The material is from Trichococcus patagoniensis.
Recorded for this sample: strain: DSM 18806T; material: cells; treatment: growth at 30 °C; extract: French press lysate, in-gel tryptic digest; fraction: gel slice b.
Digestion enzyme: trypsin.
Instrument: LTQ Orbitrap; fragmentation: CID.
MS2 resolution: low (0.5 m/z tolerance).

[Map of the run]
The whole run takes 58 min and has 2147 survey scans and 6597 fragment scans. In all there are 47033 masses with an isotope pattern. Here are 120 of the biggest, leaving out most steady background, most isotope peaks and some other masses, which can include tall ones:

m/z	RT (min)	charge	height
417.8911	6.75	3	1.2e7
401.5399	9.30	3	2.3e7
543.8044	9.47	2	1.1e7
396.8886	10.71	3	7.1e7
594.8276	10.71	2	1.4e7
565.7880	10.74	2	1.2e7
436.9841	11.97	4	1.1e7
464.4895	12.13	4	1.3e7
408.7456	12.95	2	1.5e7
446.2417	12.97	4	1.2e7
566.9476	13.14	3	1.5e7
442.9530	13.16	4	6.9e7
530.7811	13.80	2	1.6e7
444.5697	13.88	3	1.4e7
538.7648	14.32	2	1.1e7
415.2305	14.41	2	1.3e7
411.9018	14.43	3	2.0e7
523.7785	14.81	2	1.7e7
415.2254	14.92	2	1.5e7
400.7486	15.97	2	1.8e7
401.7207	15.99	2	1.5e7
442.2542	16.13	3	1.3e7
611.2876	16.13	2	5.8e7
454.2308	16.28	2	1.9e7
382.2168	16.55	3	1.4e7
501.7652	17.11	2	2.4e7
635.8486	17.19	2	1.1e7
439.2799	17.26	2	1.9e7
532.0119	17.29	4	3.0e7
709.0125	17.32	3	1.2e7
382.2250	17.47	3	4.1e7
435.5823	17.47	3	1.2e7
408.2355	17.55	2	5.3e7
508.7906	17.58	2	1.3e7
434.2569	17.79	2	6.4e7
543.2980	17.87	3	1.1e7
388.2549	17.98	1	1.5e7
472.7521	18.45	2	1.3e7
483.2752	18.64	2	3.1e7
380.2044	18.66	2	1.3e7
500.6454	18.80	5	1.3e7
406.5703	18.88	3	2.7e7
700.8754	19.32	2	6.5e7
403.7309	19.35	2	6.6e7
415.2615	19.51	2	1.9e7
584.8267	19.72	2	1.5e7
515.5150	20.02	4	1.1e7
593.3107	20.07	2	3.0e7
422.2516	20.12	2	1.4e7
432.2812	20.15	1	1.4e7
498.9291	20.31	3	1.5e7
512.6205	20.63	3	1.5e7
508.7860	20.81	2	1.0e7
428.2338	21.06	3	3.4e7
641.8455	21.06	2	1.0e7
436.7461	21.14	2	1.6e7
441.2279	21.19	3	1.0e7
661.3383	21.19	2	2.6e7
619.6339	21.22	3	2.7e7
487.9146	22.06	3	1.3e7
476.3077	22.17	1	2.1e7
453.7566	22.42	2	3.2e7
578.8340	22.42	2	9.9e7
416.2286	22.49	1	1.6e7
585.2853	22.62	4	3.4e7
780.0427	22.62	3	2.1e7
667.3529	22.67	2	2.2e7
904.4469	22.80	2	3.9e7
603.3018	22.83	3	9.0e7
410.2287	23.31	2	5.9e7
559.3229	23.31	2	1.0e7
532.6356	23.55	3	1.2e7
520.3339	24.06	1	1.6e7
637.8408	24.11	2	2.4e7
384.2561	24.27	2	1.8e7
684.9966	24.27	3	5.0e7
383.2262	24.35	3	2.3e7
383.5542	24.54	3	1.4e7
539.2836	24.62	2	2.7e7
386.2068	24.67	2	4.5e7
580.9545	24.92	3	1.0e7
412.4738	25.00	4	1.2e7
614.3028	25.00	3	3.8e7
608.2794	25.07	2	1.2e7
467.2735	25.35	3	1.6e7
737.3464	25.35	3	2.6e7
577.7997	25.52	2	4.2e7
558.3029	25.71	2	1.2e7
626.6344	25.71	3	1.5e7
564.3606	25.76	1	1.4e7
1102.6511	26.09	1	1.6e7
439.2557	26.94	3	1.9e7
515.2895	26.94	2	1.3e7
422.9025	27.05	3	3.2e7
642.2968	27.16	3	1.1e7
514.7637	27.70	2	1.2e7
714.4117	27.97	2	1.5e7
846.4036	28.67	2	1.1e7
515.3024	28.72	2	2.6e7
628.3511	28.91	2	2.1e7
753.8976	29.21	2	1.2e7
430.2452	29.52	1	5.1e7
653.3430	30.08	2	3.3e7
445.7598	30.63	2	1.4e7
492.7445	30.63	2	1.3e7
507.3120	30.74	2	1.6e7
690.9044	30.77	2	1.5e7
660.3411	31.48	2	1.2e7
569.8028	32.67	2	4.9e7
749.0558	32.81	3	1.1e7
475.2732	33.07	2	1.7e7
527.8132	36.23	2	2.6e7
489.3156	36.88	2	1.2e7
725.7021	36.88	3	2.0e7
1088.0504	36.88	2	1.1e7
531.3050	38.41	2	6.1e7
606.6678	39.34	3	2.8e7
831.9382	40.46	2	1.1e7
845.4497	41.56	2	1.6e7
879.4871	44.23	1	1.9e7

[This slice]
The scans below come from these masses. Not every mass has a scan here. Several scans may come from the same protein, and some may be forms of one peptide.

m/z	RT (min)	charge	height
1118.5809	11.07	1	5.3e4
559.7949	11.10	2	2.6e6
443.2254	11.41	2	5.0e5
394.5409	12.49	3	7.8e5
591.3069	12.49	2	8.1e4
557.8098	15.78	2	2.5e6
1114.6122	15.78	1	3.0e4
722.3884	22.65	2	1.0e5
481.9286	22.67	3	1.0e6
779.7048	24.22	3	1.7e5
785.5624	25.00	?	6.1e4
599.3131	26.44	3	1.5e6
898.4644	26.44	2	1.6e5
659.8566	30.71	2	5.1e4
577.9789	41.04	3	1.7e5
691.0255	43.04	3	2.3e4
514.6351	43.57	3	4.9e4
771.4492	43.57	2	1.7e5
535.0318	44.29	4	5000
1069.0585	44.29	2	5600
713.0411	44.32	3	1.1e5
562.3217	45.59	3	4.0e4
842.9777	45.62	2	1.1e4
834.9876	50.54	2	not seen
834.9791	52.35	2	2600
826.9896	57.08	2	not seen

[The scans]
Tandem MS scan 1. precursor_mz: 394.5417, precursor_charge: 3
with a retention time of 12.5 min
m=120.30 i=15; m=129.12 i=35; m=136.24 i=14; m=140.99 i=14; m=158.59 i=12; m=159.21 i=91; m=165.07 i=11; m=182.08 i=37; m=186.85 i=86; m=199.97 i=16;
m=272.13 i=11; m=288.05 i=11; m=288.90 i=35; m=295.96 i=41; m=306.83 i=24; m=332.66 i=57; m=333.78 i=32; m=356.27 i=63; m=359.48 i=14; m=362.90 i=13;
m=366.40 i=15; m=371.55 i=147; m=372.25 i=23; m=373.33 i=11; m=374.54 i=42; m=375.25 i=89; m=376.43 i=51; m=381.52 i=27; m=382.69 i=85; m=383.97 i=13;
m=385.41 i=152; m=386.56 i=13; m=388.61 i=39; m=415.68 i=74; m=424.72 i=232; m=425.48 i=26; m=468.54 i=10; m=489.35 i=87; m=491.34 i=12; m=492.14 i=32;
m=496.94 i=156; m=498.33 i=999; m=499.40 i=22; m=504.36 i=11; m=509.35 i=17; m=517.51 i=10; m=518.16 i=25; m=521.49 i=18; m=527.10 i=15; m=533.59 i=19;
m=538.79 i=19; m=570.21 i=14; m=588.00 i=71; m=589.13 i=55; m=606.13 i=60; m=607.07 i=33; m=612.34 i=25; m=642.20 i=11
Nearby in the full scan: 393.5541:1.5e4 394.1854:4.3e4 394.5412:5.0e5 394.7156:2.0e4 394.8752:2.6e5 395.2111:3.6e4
Explained peaks: 612.34: y6, 306.83: y6(2+), 375.25: y7(2+) +H, 424.72: y8(2+) +V, 498.33: y9(2+) +F, 186.85: b2 +DA, 129.12: y1-H2O, 489.35: y9-H2O(2+), 159.21: y3(2+) or a2
Peptide candidates:
- DAFVHTHGAVK 99%
From: Fumarate hydratase class II (fumC, A0A2T5I976)

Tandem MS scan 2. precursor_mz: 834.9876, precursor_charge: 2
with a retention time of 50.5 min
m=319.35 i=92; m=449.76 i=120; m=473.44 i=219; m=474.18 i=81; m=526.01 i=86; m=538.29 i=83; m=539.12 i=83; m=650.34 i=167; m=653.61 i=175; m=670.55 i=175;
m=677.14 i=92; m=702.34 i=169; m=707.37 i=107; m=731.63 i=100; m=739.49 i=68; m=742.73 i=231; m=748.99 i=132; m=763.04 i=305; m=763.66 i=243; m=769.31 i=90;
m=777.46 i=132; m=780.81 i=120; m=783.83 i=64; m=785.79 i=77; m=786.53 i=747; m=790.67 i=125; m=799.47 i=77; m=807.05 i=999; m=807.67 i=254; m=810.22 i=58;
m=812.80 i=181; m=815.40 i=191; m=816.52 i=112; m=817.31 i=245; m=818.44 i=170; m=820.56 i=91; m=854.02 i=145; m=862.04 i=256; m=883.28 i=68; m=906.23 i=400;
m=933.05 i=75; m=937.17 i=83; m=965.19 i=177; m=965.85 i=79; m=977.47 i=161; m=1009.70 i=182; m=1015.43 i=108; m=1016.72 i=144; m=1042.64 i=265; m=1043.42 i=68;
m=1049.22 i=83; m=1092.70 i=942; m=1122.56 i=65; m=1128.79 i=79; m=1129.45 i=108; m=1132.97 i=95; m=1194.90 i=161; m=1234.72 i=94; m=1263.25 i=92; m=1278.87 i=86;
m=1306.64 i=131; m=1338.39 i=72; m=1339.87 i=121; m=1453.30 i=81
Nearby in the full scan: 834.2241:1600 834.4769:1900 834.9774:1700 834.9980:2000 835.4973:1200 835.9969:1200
Explained peaks: 807.05: y7, 906.23: y8 +V, 707.37: y13(2+), 799.47: y15(2+) +LA, 650.34: b7, 763.66: b8 +L, 1016.72: b11 +VPG, 1234.72: b13 +MS
Peptide candidates:
- ALAPALLLVPGMSLM[Oxidation]R 85%
- ALAPALLLVPGM[Oxidation]SLMR 15%
Same sequence; the site is what is uncertain.
From: O-antigen/teichoic acid export membrane protein (C8U37_109143, A0A2T5IKN8)

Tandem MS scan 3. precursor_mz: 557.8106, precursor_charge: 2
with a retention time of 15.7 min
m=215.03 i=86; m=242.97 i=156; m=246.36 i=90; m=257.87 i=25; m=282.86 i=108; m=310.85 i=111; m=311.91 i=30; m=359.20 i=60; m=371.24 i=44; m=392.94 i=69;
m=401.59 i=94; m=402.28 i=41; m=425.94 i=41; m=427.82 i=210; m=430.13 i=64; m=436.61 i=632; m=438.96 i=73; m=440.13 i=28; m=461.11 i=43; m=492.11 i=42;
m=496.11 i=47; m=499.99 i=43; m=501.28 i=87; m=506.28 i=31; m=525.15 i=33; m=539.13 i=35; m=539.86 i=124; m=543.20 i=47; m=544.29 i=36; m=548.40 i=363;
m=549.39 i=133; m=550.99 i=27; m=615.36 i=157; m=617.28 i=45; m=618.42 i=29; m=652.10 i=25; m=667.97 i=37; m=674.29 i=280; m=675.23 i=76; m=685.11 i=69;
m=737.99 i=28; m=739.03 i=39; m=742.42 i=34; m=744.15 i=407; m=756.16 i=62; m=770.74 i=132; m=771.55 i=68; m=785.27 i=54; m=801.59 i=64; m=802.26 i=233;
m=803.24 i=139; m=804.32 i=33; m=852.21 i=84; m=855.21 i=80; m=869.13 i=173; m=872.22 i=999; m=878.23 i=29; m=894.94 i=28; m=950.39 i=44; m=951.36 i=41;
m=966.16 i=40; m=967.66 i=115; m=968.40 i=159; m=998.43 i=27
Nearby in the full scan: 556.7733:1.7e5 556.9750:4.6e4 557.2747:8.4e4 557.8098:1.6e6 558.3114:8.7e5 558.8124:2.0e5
Explained peaks: 359.20: y3 +IVK, 430.13: y4 +A, 501.28: y5 +A, 615.36: y6 +N, 744.15: y7 +E, 872.22: y8 +Q, 436.61: y8(2+), 242.97: b2 +LE, 371.24: b3 +Q, 499.99: b4 +E, 685.11: b6 +NA, 756.16: b7 +A, 869.13: b8 +I, 968.40: b9 +V, 427.82: y8-H2O(2+), 852.21: b8-NH3, 950.39: b9-H2O, 215.03: a2, 548.40: precursor-H2O(2+)
Peptide candidates:
- LEQENAAIVK 99%
From: Fumarate hydratase class II (fumC, A0A2T5I976)

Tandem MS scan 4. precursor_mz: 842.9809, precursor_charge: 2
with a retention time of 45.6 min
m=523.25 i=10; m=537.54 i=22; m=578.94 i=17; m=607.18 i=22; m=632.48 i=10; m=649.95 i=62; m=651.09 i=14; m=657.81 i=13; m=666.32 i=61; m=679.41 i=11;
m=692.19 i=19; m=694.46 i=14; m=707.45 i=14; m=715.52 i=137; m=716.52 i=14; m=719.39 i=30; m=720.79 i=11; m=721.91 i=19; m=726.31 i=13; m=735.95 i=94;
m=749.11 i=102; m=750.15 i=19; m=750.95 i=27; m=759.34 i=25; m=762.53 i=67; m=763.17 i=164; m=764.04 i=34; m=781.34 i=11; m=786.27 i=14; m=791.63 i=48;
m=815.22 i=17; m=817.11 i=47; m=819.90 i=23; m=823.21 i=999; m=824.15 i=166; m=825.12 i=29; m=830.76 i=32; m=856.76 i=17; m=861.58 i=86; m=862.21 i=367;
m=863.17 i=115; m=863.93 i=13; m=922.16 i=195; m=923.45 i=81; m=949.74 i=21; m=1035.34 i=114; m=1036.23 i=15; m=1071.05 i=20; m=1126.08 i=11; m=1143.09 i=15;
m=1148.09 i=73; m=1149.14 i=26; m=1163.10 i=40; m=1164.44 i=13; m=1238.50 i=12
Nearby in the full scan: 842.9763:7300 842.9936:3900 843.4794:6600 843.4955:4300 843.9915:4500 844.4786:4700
Relative to scan 2, the neutral mass is about 15.99 Da heavier. The peaks in common include scan 2's b8. Moved by the same mass, divided by the ion's charge: that scan's y7 to 823.21, y8 to 922.16, y13(2+) to 715.52.
Explained peaks: 823.21: y7, 922.16: y8 +V, 1035.34: y9 +L, 715.52: y13(2+), 750.95: y14(2+) +A, 763.17: b8, 862.21: b9 +V, 764.04: b8 iso1, 824.15: y7 iso1, 863.17: b9 iso1, 1036.23: y9 iso1
Peptide candidates:
- ALAPALLLVPGM[Oxidation]SLM[Oxidation]R 90%
From: O-antigen/teichoic acid export membrane protein (C8U37_109143, A0A2T5IKN8)

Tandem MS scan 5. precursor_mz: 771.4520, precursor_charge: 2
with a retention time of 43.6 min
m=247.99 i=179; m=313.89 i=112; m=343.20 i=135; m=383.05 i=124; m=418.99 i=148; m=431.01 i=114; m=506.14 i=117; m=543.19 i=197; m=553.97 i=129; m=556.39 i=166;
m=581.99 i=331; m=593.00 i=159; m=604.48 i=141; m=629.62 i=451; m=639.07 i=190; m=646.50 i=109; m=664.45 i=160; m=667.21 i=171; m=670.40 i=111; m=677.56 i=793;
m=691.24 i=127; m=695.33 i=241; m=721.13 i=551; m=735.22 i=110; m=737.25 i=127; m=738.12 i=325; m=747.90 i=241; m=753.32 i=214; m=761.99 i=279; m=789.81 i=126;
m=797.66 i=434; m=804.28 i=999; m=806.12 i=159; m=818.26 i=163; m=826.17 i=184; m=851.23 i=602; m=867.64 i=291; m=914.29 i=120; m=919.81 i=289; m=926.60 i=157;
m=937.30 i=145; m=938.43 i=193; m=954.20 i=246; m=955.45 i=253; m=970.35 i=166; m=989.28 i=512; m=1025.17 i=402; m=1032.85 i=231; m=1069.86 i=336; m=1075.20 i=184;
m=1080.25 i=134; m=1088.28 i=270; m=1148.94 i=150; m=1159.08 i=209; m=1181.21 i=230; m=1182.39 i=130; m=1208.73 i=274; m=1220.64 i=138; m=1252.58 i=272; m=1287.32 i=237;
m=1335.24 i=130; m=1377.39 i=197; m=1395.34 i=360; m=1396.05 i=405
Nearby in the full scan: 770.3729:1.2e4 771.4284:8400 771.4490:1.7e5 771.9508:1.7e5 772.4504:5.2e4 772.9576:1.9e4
Explained peaks: 247.99: y2 +TK, 691.24: y6, 804.28: y7 +I, 989.28: y9 +NA, 1088.28: y10 +V, 629.62: y12(2+) +VA, 383.05: b4, 667.21: b7 +AVN, 738.12: b8 +A, 851.23: b9 +I, 938.43: b10 +S, 1181.21: b12 +DQ, 1395.34: b14 +IT, 721.13: b8-NH3, 1377.39: b14-H2O, 761.99: precursor-H2O(2+), 1182.39: b12 iso1
Peptide candidates:
- GILVAVNAISDQITK 99%
From: Cell division protein ZapA (C8U37_109130, A0A2T5IKL0)

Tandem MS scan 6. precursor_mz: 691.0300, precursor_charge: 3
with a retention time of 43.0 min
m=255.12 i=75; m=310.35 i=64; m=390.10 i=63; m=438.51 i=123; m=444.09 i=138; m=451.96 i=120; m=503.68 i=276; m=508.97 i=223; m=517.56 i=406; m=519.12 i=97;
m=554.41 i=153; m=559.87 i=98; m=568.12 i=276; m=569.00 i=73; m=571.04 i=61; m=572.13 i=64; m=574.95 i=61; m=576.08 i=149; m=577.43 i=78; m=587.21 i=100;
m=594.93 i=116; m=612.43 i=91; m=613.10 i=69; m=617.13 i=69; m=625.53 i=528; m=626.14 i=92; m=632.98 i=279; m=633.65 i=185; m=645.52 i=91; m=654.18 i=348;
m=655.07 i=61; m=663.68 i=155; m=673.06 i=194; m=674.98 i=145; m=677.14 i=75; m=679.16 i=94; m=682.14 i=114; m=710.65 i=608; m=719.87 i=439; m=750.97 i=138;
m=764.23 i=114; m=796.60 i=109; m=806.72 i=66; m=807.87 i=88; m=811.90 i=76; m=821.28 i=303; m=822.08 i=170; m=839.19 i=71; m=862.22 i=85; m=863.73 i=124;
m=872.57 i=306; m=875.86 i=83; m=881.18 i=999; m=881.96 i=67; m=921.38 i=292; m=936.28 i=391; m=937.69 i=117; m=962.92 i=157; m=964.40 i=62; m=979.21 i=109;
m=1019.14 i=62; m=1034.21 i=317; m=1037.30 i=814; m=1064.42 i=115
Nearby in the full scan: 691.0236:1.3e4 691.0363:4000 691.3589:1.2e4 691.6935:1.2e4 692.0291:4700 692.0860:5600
Explained peaks: 764.23: y6, 821.28: y7 +G, 936.28: y8 +D, 1037.30: y9 +T, 576.08: y10(2+) +I, 921.38: b10, 1034.21: b11 +I, 517.56: b11(2+), 568.12: b12(2+) +T, 625.53: b13(2+) +D, 654.18: b14(2+) +G, 719.87: b15(2+) +M, 881.18: b18(2+) +PII, 962.92: b19(2+) +Y, 677.14: b7-NH3, 710.65: b15-H2O(2+), 519.12: y4-NH3 or y9(2+), 632.98: y12(2+) or y5
Peptide candidates:
- TNHNGGILGGITDGMPIIYK 90%
From: Chorismate synthase (aroC, A0A2T5IN05)

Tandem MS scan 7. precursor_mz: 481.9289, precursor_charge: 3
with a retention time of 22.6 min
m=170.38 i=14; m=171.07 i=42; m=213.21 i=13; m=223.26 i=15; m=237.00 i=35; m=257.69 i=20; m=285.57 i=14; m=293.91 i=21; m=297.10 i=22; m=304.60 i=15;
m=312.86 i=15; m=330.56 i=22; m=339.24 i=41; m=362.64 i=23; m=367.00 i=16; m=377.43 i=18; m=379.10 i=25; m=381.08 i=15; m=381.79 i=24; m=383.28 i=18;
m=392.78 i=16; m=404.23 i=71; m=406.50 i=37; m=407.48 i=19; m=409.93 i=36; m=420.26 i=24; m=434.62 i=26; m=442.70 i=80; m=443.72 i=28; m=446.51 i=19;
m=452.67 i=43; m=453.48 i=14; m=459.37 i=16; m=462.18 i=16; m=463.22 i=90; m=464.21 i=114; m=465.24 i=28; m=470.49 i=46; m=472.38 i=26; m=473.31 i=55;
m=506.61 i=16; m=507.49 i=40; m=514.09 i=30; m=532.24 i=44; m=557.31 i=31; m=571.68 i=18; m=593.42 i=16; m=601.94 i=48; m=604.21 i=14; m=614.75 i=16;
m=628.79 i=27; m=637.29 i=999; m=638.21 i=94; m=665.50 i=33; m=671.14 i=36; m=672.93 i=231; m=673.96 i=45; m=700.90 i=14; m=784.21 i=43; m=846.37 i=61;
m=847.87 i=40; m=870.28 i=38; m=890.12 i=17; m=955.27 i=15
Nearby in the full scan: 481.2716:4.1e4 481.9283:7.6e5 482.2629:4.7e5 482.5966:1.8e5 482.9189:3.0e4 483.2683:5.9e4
Explained peaks: 404.23: y3 +TQR, 532.24: y4 +Q, 330.56: y6(2+) +GA, 846.37: y7 +W, 601.94: y10(2+) +DKL, 637.29: y11(2+) +A, 672.93: y12(2+) +A, 171.07: b2 +VA
Peptide candidates:
- VAADKLWGAQTQR 99%
From: Fumarate hydratase class II (fumC, A0A2T5I976)

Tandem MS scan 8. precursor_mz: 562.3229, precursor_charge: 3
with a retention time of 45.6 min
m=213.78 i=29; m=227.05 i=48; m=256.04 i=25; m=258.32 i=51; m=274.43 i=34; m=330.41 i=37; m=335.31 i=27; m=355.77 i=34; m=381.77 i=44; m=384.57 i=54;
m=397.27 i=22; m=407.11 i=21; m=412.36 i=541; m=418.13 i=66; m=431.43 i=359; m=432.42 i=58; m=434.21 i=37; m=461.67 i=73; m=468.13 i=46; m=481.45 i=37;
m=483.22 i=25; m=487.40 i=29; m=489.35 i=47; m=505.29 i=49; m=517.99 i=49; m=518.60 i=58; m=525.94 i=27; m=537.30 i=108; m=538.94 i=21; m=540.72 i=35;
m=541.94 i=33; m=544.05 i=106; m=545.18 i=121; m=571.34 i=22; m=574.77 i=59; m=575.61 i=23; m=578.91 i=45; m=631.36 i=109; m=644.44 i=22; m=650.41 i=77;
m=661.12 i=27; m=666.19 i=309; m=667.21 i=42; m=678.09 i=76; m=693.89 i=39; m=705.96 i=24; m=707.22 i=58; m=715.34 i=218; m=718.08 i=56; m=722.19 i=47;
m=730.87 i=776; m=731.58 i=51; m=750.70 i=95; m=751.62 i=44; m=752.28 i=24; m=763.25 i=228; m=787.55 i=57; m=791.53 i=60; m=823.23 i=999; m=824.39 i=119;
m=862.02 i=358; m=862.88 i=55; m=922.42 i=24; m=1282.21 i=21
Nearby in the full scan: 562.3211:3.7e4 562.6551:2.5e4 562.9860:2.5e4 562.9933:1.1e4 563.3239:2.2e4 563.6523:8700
The same neutral mass as scan 4, in a different charge state and at about the same time. Recurring here: scan 4's b8, y7, y8, y13(2+) and y14(2+).
Explained peaks: 823.23: y7, 412.36: y7(2+), 922.42: y8 +V, 461.67: y8(2+), 574.77: y10(2+) +LL, 631.36: y11(2+) +L, 715.34: y13(2+) +PA, 750.70: y14(2+) +A, 256.04: b3 +ALA, 537.30: b6 +PAL, 650.41: b7 +L, 763.25: b8 +L, 431.43: b9(2+) +V, 418.13: y3-NH3, 824.39: y7 iso1
Peptide candidates:
- ALAPALLLVPGM[Oxidation]SLM[Oxidation]R 98%
From: O-antigen/teichoic acid export membrane protein (C8U37_109143, A0A2T5IKN8)

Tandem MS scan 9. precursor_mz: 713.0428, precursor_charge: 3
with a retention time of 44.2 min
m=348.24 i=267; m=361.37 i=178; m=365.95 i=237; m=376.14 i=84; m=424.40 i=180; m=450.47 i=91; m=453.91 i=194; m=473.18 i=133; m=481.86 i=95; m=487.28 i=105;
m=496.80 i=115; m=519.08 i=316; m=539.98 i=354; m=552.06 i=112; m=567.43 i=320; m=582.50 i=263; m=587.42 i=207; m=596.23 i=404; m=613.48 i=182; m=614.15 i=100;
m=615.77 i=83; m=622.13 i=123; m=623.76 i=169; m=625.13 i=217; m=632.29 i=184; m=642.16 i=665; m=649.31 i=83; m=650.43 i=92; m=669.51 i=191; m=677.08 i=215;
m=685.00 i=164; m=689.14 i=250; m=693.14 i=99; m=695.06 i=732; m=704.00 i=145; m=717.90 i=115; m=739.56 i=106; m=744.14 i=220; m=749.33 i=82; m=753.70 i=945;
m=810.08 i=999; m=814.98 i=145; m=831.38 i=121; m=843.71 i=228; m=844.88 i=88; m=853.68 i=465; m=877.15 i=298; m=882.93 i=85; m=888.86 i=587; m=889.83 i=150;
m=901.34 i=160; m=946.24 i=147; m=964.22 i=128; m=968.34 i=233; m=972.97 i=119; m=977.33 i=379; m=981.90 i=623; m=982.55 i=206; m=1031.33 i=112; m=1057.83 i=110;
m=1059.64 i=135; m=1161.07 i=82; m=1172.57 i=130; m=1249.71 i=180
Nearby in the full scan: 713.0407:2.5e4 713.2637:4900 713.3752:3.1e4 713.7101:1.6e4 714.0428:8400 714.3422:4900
Explained peaks: 361.37: y2 +WR, 519.08: y4 +SA, 632.29: y5 +I, 1059.64: y9, 977.33: b9, 539.98: b10(2+) +T, 596.23: b11(2+) +L, 625.13: b12(2+) +G, 689.14: b13(2+) +Q, 753.70: b14(2+) +E, 810.08: b15(2+) +I, 853.68: b16(2+) +S, 888.86: b17(2+) +A, 981.90: b18(2+) +W, 649.31: b6-NH3, 749.33: b7-H2O, 587.42: b11-H2O(2+)
Peptide candidates:
- THLQDATPLTLGQEISAWR 99%
From: Fumarate hydratase class II (fumC, A0A2T5I976)

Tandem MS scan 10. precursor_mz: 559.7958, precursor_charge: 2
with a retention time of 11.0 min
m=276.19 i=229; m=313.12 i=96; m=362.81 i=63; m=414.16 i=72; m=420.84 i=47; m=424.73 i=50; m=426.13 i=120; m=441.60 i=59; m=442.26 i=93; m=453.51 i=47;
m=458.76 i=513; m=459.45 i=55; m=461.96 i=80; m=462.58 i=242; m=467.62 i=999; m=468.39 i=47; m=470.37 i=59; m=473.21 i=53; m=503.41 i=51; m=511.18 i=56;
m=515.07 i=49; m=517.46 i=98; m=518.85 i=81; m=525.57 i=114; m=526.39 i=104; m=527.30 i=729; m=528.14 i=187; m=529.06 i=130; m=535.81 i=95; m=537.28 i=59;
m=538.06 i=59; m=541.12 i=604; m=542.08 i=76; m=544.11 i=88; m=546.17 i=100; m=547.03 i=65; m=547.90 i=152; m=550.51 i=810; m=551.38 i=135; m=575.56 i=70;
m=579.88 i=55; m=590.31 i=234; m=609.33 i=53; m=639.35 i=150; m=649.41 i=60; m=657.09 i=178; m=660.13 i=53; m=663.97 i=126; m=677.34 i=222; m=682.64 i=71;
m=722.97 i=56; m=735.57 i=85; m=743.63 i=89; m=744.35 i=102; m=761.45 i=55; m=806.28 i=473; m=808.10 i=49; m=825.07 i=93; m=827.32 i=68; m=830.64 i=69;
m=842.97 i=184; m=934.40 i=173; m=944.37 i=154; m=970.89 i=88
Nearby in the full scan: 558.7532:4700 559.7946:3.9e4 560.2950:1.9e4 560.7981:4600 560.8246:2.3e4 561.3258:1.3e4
Explained peaks: 276.19: y2 +TR, 590.31: y5 +QSV, 677.34: y6 +S, 806.28: y7 +E, 934.40: y8 +Q, 467.62: y8(2+), 313.12: b3 +ALQ, 442.26: b4 +E, 657.09: b6 +SQ, 744.35: b7 +S, 944.37: b9 +VT, 458.76: y8-H2O(2+), 511.18: b5-H2O, 639.35: b6-H2O, 414.16: a4, 550.51: precursor-H2O(2+)
Peptide candidates:
- ALQESQSVTR 99%
From: Cell division protein ZapA (C8U37_109130, A0A2T5IKL0)

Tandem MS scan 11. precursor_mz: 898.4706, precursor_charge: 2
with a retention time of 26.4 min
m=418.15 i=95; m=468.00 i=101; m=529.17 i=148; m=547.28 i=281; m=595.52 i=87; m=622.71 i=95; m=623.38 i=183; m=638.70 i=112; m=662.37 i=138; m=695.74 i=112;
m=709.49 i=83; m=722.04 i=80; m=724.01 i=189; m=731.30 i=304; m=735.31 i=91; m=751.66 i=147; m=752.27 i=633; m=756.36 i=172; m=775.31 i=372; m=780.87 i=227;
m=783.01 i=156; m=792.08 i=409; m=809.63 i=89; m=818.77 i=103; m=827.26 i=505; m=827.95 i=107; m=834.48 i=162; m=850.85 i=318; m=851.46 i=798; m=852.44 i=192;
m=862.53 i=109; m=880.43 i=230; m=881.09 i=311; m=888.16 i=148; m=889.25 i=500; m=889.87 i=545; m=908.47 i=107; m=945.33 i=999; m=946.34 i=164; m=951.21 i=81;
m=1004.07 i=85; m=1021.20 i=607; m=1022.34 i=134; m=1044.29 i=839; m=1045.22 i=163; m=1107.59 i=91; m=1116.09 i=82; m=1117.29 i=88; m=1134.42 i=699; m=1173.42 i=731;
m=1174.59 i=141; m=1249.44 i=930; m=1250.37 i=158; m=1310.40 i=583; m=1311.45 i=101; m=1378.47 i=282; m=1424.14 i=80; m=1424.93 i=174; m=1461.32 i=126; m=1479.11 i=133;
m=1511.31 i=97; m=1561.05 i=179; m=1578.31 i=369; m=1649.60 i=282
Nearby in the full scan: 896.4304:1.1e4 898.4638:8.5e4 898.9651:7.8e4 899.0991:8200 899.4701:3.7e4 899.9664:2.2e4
Explained peaks: 418.15: y4, 547.28: y5 +E, 662.37: y6 +D, 775.31: y7 +L, 888.16: y8 +L, 945.33: y9 +G, 1044.29: y10 +V, 1173.42: y11 +E, 1310.40: y12 +H, 756.36: y14(2+) +SN, 792.08: y15(2+) +A, 827.26: y16(2+) +A, 752.27: b8, 851.46: b9 +V, 1021.20: b11 +GL, 1134.42: b12 +L, 1249.44: b13 +D, 1378.47: b14 +E, 1649.60: b17 +TVA, 529.17: y5-H2O, 468.00: b6-H2O, 735.31: b8-NH3, 1117.29: b12-NH3, 724.01: a8, 889.25: precursor-H2O(2+), 852.44: b9 iso1, 946.34: y9 iso1, 1022.34: b11 iso1, 1045.22: y10 iso1, 1174.59: y11 iso1, 1250.37: b13 iso1, 1311.45: y12 iso1
Peptide candidates:
- AAAASNHEVGLLDETVAK 99%
From: Fumarate hydratase class II (fumC, A0A2T5I976)

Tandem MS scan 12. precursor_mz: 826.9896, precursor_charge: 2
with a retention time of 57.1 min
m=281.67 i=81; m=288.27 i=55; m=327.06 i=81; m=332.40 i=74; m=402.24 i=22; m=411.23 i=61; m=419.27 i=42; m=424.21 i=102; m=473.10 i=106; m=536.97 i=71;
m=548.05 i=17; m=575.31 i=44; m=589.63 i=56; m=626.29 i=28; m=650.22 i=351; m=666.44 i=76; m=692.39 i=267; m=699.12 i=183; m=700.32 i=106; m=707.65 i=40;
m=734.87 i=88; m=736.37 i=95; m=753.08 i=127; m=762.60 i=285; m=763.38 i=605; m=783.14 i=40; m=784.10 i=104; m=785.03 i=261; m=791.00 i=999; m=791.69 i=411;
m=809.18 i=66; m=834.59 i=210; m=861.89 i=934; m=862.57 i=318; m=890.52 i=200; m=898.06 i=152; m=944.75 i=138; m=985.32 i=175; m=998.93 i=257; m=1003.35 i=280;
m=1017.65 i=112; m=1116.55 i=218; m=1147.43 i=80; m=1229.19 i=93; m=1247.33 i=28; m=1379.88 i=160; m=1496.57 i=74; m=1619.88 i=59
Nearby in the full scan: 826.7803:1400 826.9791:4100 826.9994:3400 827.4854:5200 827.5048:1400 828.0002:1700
Against scan 2, this peptide measures about 16.00 Da lighter. The peaks in common include scan 2's b7 and b8. Moved by the same mass, divided by the ion's charge: scan 2's y8 to 890.52, y15(2+) to 791.69.
Explained peaks: 419.27: y3 +LMR, 890.52: y8, 1003.35: y9 +L, 1116.55: y10 +L, 734.87: y14(2+), 791.69: y15(2+) +L, 424.21: b5, 650.22: b7 +LL, 763.38: b8 +L, 862.57: b9 +V, 1147.43: b12 +PGM, 288.27: y2-H2O, 402.24: y3-NH3, 985.32: y9-H2O, 834.59: a9
Peptide candidates:
- ALAPALLLVPGMSLMR 99%
From: O-antigen/teichoic acid export membrane protein (C8U37_109143, A0A2T5IKN8)

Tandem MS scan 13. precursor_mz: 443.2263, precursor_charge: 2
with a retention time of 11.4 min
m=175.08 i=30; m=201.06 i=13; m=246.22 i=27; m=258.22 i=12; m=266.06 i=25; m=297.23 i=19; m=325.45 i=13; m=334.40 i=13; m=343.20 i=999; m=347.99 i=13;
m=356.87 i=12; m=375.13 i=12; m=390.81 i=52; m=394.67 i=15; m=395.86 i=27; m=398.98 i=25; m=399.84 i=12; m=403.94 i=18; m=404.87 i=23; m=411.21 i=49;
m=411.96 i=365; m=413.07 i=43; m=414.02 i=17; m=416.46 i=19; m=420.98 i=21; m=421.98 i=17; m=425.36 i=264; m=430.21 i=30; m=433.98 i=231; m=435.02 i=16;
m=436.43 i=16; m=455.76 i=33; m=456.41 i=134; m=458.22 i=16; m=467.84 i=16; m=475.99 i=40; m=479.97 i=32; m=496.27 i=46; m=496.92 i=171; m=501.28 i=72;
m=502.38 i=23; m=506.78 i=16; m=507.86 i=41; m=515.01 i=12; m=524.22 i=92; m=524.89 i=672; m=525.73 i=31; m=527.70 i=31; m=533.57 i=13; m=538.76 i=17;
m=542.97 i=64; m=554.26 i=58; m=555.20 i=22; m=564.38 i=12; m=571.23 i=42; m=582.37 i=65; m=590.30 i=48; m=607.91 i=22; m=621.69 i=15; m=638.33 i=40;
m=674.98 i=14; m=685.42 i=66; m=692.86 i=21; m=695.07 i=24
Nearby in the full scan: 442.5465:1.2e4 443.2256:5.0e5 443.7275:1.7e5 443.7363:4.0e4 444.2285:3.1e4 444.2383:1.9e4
Explained peaks: 175.08: y1 +R, 246.22: y2 +A, 343.20: y3 +P, 456.41: y4 +L, 571.23: y5 +D, 685.42: y6 +N, 430.21: b4, 554.26: y5-NH3, 433.98: precursor-H2O(2+), 555.20: y5-NH3 iso1
Peptide candidates:
- EANDLPAR 99%
From: Cell division protein ZapA (C8U37_109130, A0A2T5IKL0)

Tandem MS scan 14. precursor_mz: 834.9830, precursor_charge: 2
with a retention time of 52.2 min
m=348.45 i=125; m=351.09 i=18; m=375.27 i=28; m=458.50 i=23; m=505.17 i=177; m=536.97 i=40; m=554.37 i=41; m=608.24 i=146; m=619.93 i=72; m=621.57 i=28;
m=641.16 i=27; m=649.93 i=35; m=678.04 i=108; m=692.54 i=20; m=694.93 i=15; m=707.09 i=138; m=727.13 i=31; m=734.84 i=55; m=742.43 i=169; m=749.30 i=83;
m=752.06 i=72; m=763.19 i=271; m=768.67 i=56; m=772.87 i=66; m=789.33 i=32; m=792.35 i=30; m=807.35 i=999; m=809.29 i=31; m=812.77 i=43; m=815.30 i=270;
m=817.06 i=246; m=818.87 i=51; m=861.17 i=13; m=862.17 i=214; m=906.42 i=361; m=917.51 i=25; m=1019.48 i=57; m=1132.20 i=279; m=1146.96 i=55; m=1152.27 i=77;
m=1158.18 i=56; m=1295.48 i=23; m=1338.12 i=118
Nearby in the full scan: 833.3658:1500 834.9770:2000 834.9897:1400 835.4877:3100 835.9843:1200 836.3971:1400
The same precursor as scan 2, but 2 min later. A modification may sit on another residue here, which would move the fragments between the two sites. Shared peaks include that scan's b8, y7, y8 and y13(2+).
Explained peaks: 807.35: y7, 906.42: y8 +V, 1019.48: y9 +L, 1132.20: y10 +L, 707.09: y13(2+) +PAL, 763.19: b8, 862.17: b9 +V, 789.33: y7-H2O
Peptide candidates:
- ALAPALLLVPGM[Oxidation]SLMR 55%
- ALAPALLLVPGMSLM[Oxidation]R 35%
Same sequence; the site is what is uncertain.
From: O-antigen/teichoic acid export membrane protein (C8U37_109143, A0A2T5IKN8)

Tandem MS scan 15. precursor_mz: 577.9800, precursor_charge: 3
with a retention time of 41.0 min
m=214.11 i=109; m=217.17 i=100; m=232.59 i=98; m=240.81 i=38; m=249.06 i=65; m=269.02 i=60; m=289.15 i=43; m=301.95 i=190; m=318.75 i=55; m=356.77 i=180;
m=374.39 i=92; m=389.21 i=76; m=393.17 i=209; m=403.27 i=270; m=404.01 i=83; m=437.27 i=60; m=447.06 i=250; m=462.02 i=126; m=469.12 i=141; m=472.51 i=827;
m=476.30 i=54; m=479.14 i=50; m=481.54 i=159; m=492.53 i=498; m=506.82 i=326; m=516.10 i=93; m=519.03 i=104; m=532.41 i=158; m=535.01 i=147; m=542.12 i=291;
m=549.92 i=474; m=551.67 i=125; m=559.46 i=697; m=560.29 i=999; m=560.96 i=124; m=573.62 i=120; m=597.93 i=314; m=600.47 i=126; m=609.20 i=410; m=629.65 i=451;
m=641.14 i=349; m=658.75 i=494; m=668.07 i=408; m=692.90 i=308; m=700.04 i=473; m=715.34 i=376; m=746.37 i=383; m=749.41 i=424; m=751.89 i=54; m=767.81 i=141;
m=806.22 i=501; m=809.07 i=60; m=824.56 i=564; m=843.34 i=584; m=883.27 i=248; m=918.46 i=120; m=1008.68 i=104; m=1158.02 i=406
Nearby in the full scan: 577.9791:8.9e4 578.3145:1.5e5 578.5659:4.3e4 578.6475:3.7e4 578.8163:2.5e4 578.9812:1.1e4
Explained peaks: -
Peptide candidates: no reliable match

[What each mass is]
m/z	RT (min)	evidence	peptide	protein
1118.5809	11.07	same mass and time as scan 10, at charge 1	ALQESQSVTR	Cell division protein ZapA (A0A2T5IKL0)
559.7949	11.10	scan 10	ALQESQSVTR	Cell division protein ZapA (A0A2T5IKL0)
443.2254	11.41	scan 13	EANDLPAR	Cell division protein ZapA (A0A2T5IKL0)
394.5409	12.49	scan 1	DAFVHTHGAVK	fumC
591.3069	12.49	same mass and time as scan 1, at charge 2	DAFVHTHGAVK	fumC
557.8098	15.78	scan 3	LEQENAAIVK	fumC
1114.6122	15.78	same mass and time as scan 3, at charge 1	LEQENAAIVK	fumC
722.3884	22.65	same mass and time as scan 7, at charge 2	VAADKLWGAQTQR	fumC
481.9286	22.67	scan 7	VAADKLWGAQTQR	fumC
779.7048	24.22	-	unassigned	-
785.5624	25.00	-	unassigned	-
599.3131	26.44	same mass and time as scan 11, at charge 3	AAAASNHEVGLLDETVAK	fumC
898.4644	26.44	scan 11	AAAASNHEVGLLDETVAK	fumC
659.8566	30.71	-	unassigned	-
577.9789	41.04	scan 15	unassigned	-
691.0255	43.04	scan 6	TNHNGGILGGITDGMPIIYK	aroC
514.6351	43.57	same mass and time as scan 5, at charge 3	GILVAVNAISDQITK	Cell division protein ZapA (A0A2T5IKL0)
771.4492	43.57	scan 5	GILVAVNAISDQITK	Cell division protein ZapA (A0A2T5IKL0)
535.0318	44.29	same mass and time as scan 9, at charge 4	THLQDATPLTLGQEISAWR	fumC
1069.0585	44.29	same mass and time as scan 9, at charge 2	THLQDATPLTLGQEISAWR	fumC
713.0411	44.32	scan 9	THLQDATPLTLGQEISAWR	fumC
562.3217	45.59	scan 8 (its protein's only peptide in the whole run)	ALAPALLLVPGM[Oxidation]SLM[Oxidation]R	O-antigen/teichoic acid export membrane protein (A0A2T5IKN8) (rests on one peptide)
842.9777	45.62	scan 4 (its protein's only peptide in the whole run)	ALAPALLLVPGM[Oxidation]SLM[Oxidation]R	O-antigen/teichoic acid export membrane protein (A0A2T5IKN8) (rests on one peptide)
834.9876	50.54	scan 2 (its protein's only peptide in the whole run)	ALAPALLLVPGMSLM[Oxidation]R (site uncertain)	O-antigen/teichoic acid export membrane protein (A0A2T5IKN8) (rests on one peptide)
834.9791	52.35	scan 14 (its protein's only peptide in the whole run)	ALAPALLLVPGM[Oxidation]SLMR (site uncertain)	O-antigen/teichoic acid export membrane protein (A0A2T5IKN8) (rests on one peptide)
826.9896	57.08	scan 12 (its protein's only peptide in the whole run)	ALAPALLLVPGMSLMR	O-antigen/teichoic acid export membrane protein (A0A2T5IKN8) (rests on one peptide)

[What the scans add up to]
- Scans 1, 3, 7, 9 and 11: 5 peptides of Fumarate hydratase class II (fumC, A0A2T5I976). These scans cover residues 15-27, 53-70, 167-176, 180-198 and 265-275 of its 453 residues.
- Scans 5, 10 and 13: 3 peptides of Cell division protein ZapA (C8U37_109130, A0A2T5IKL0). These scans cover residues 55-69, 86-95 and 202-209 of its 262 residues.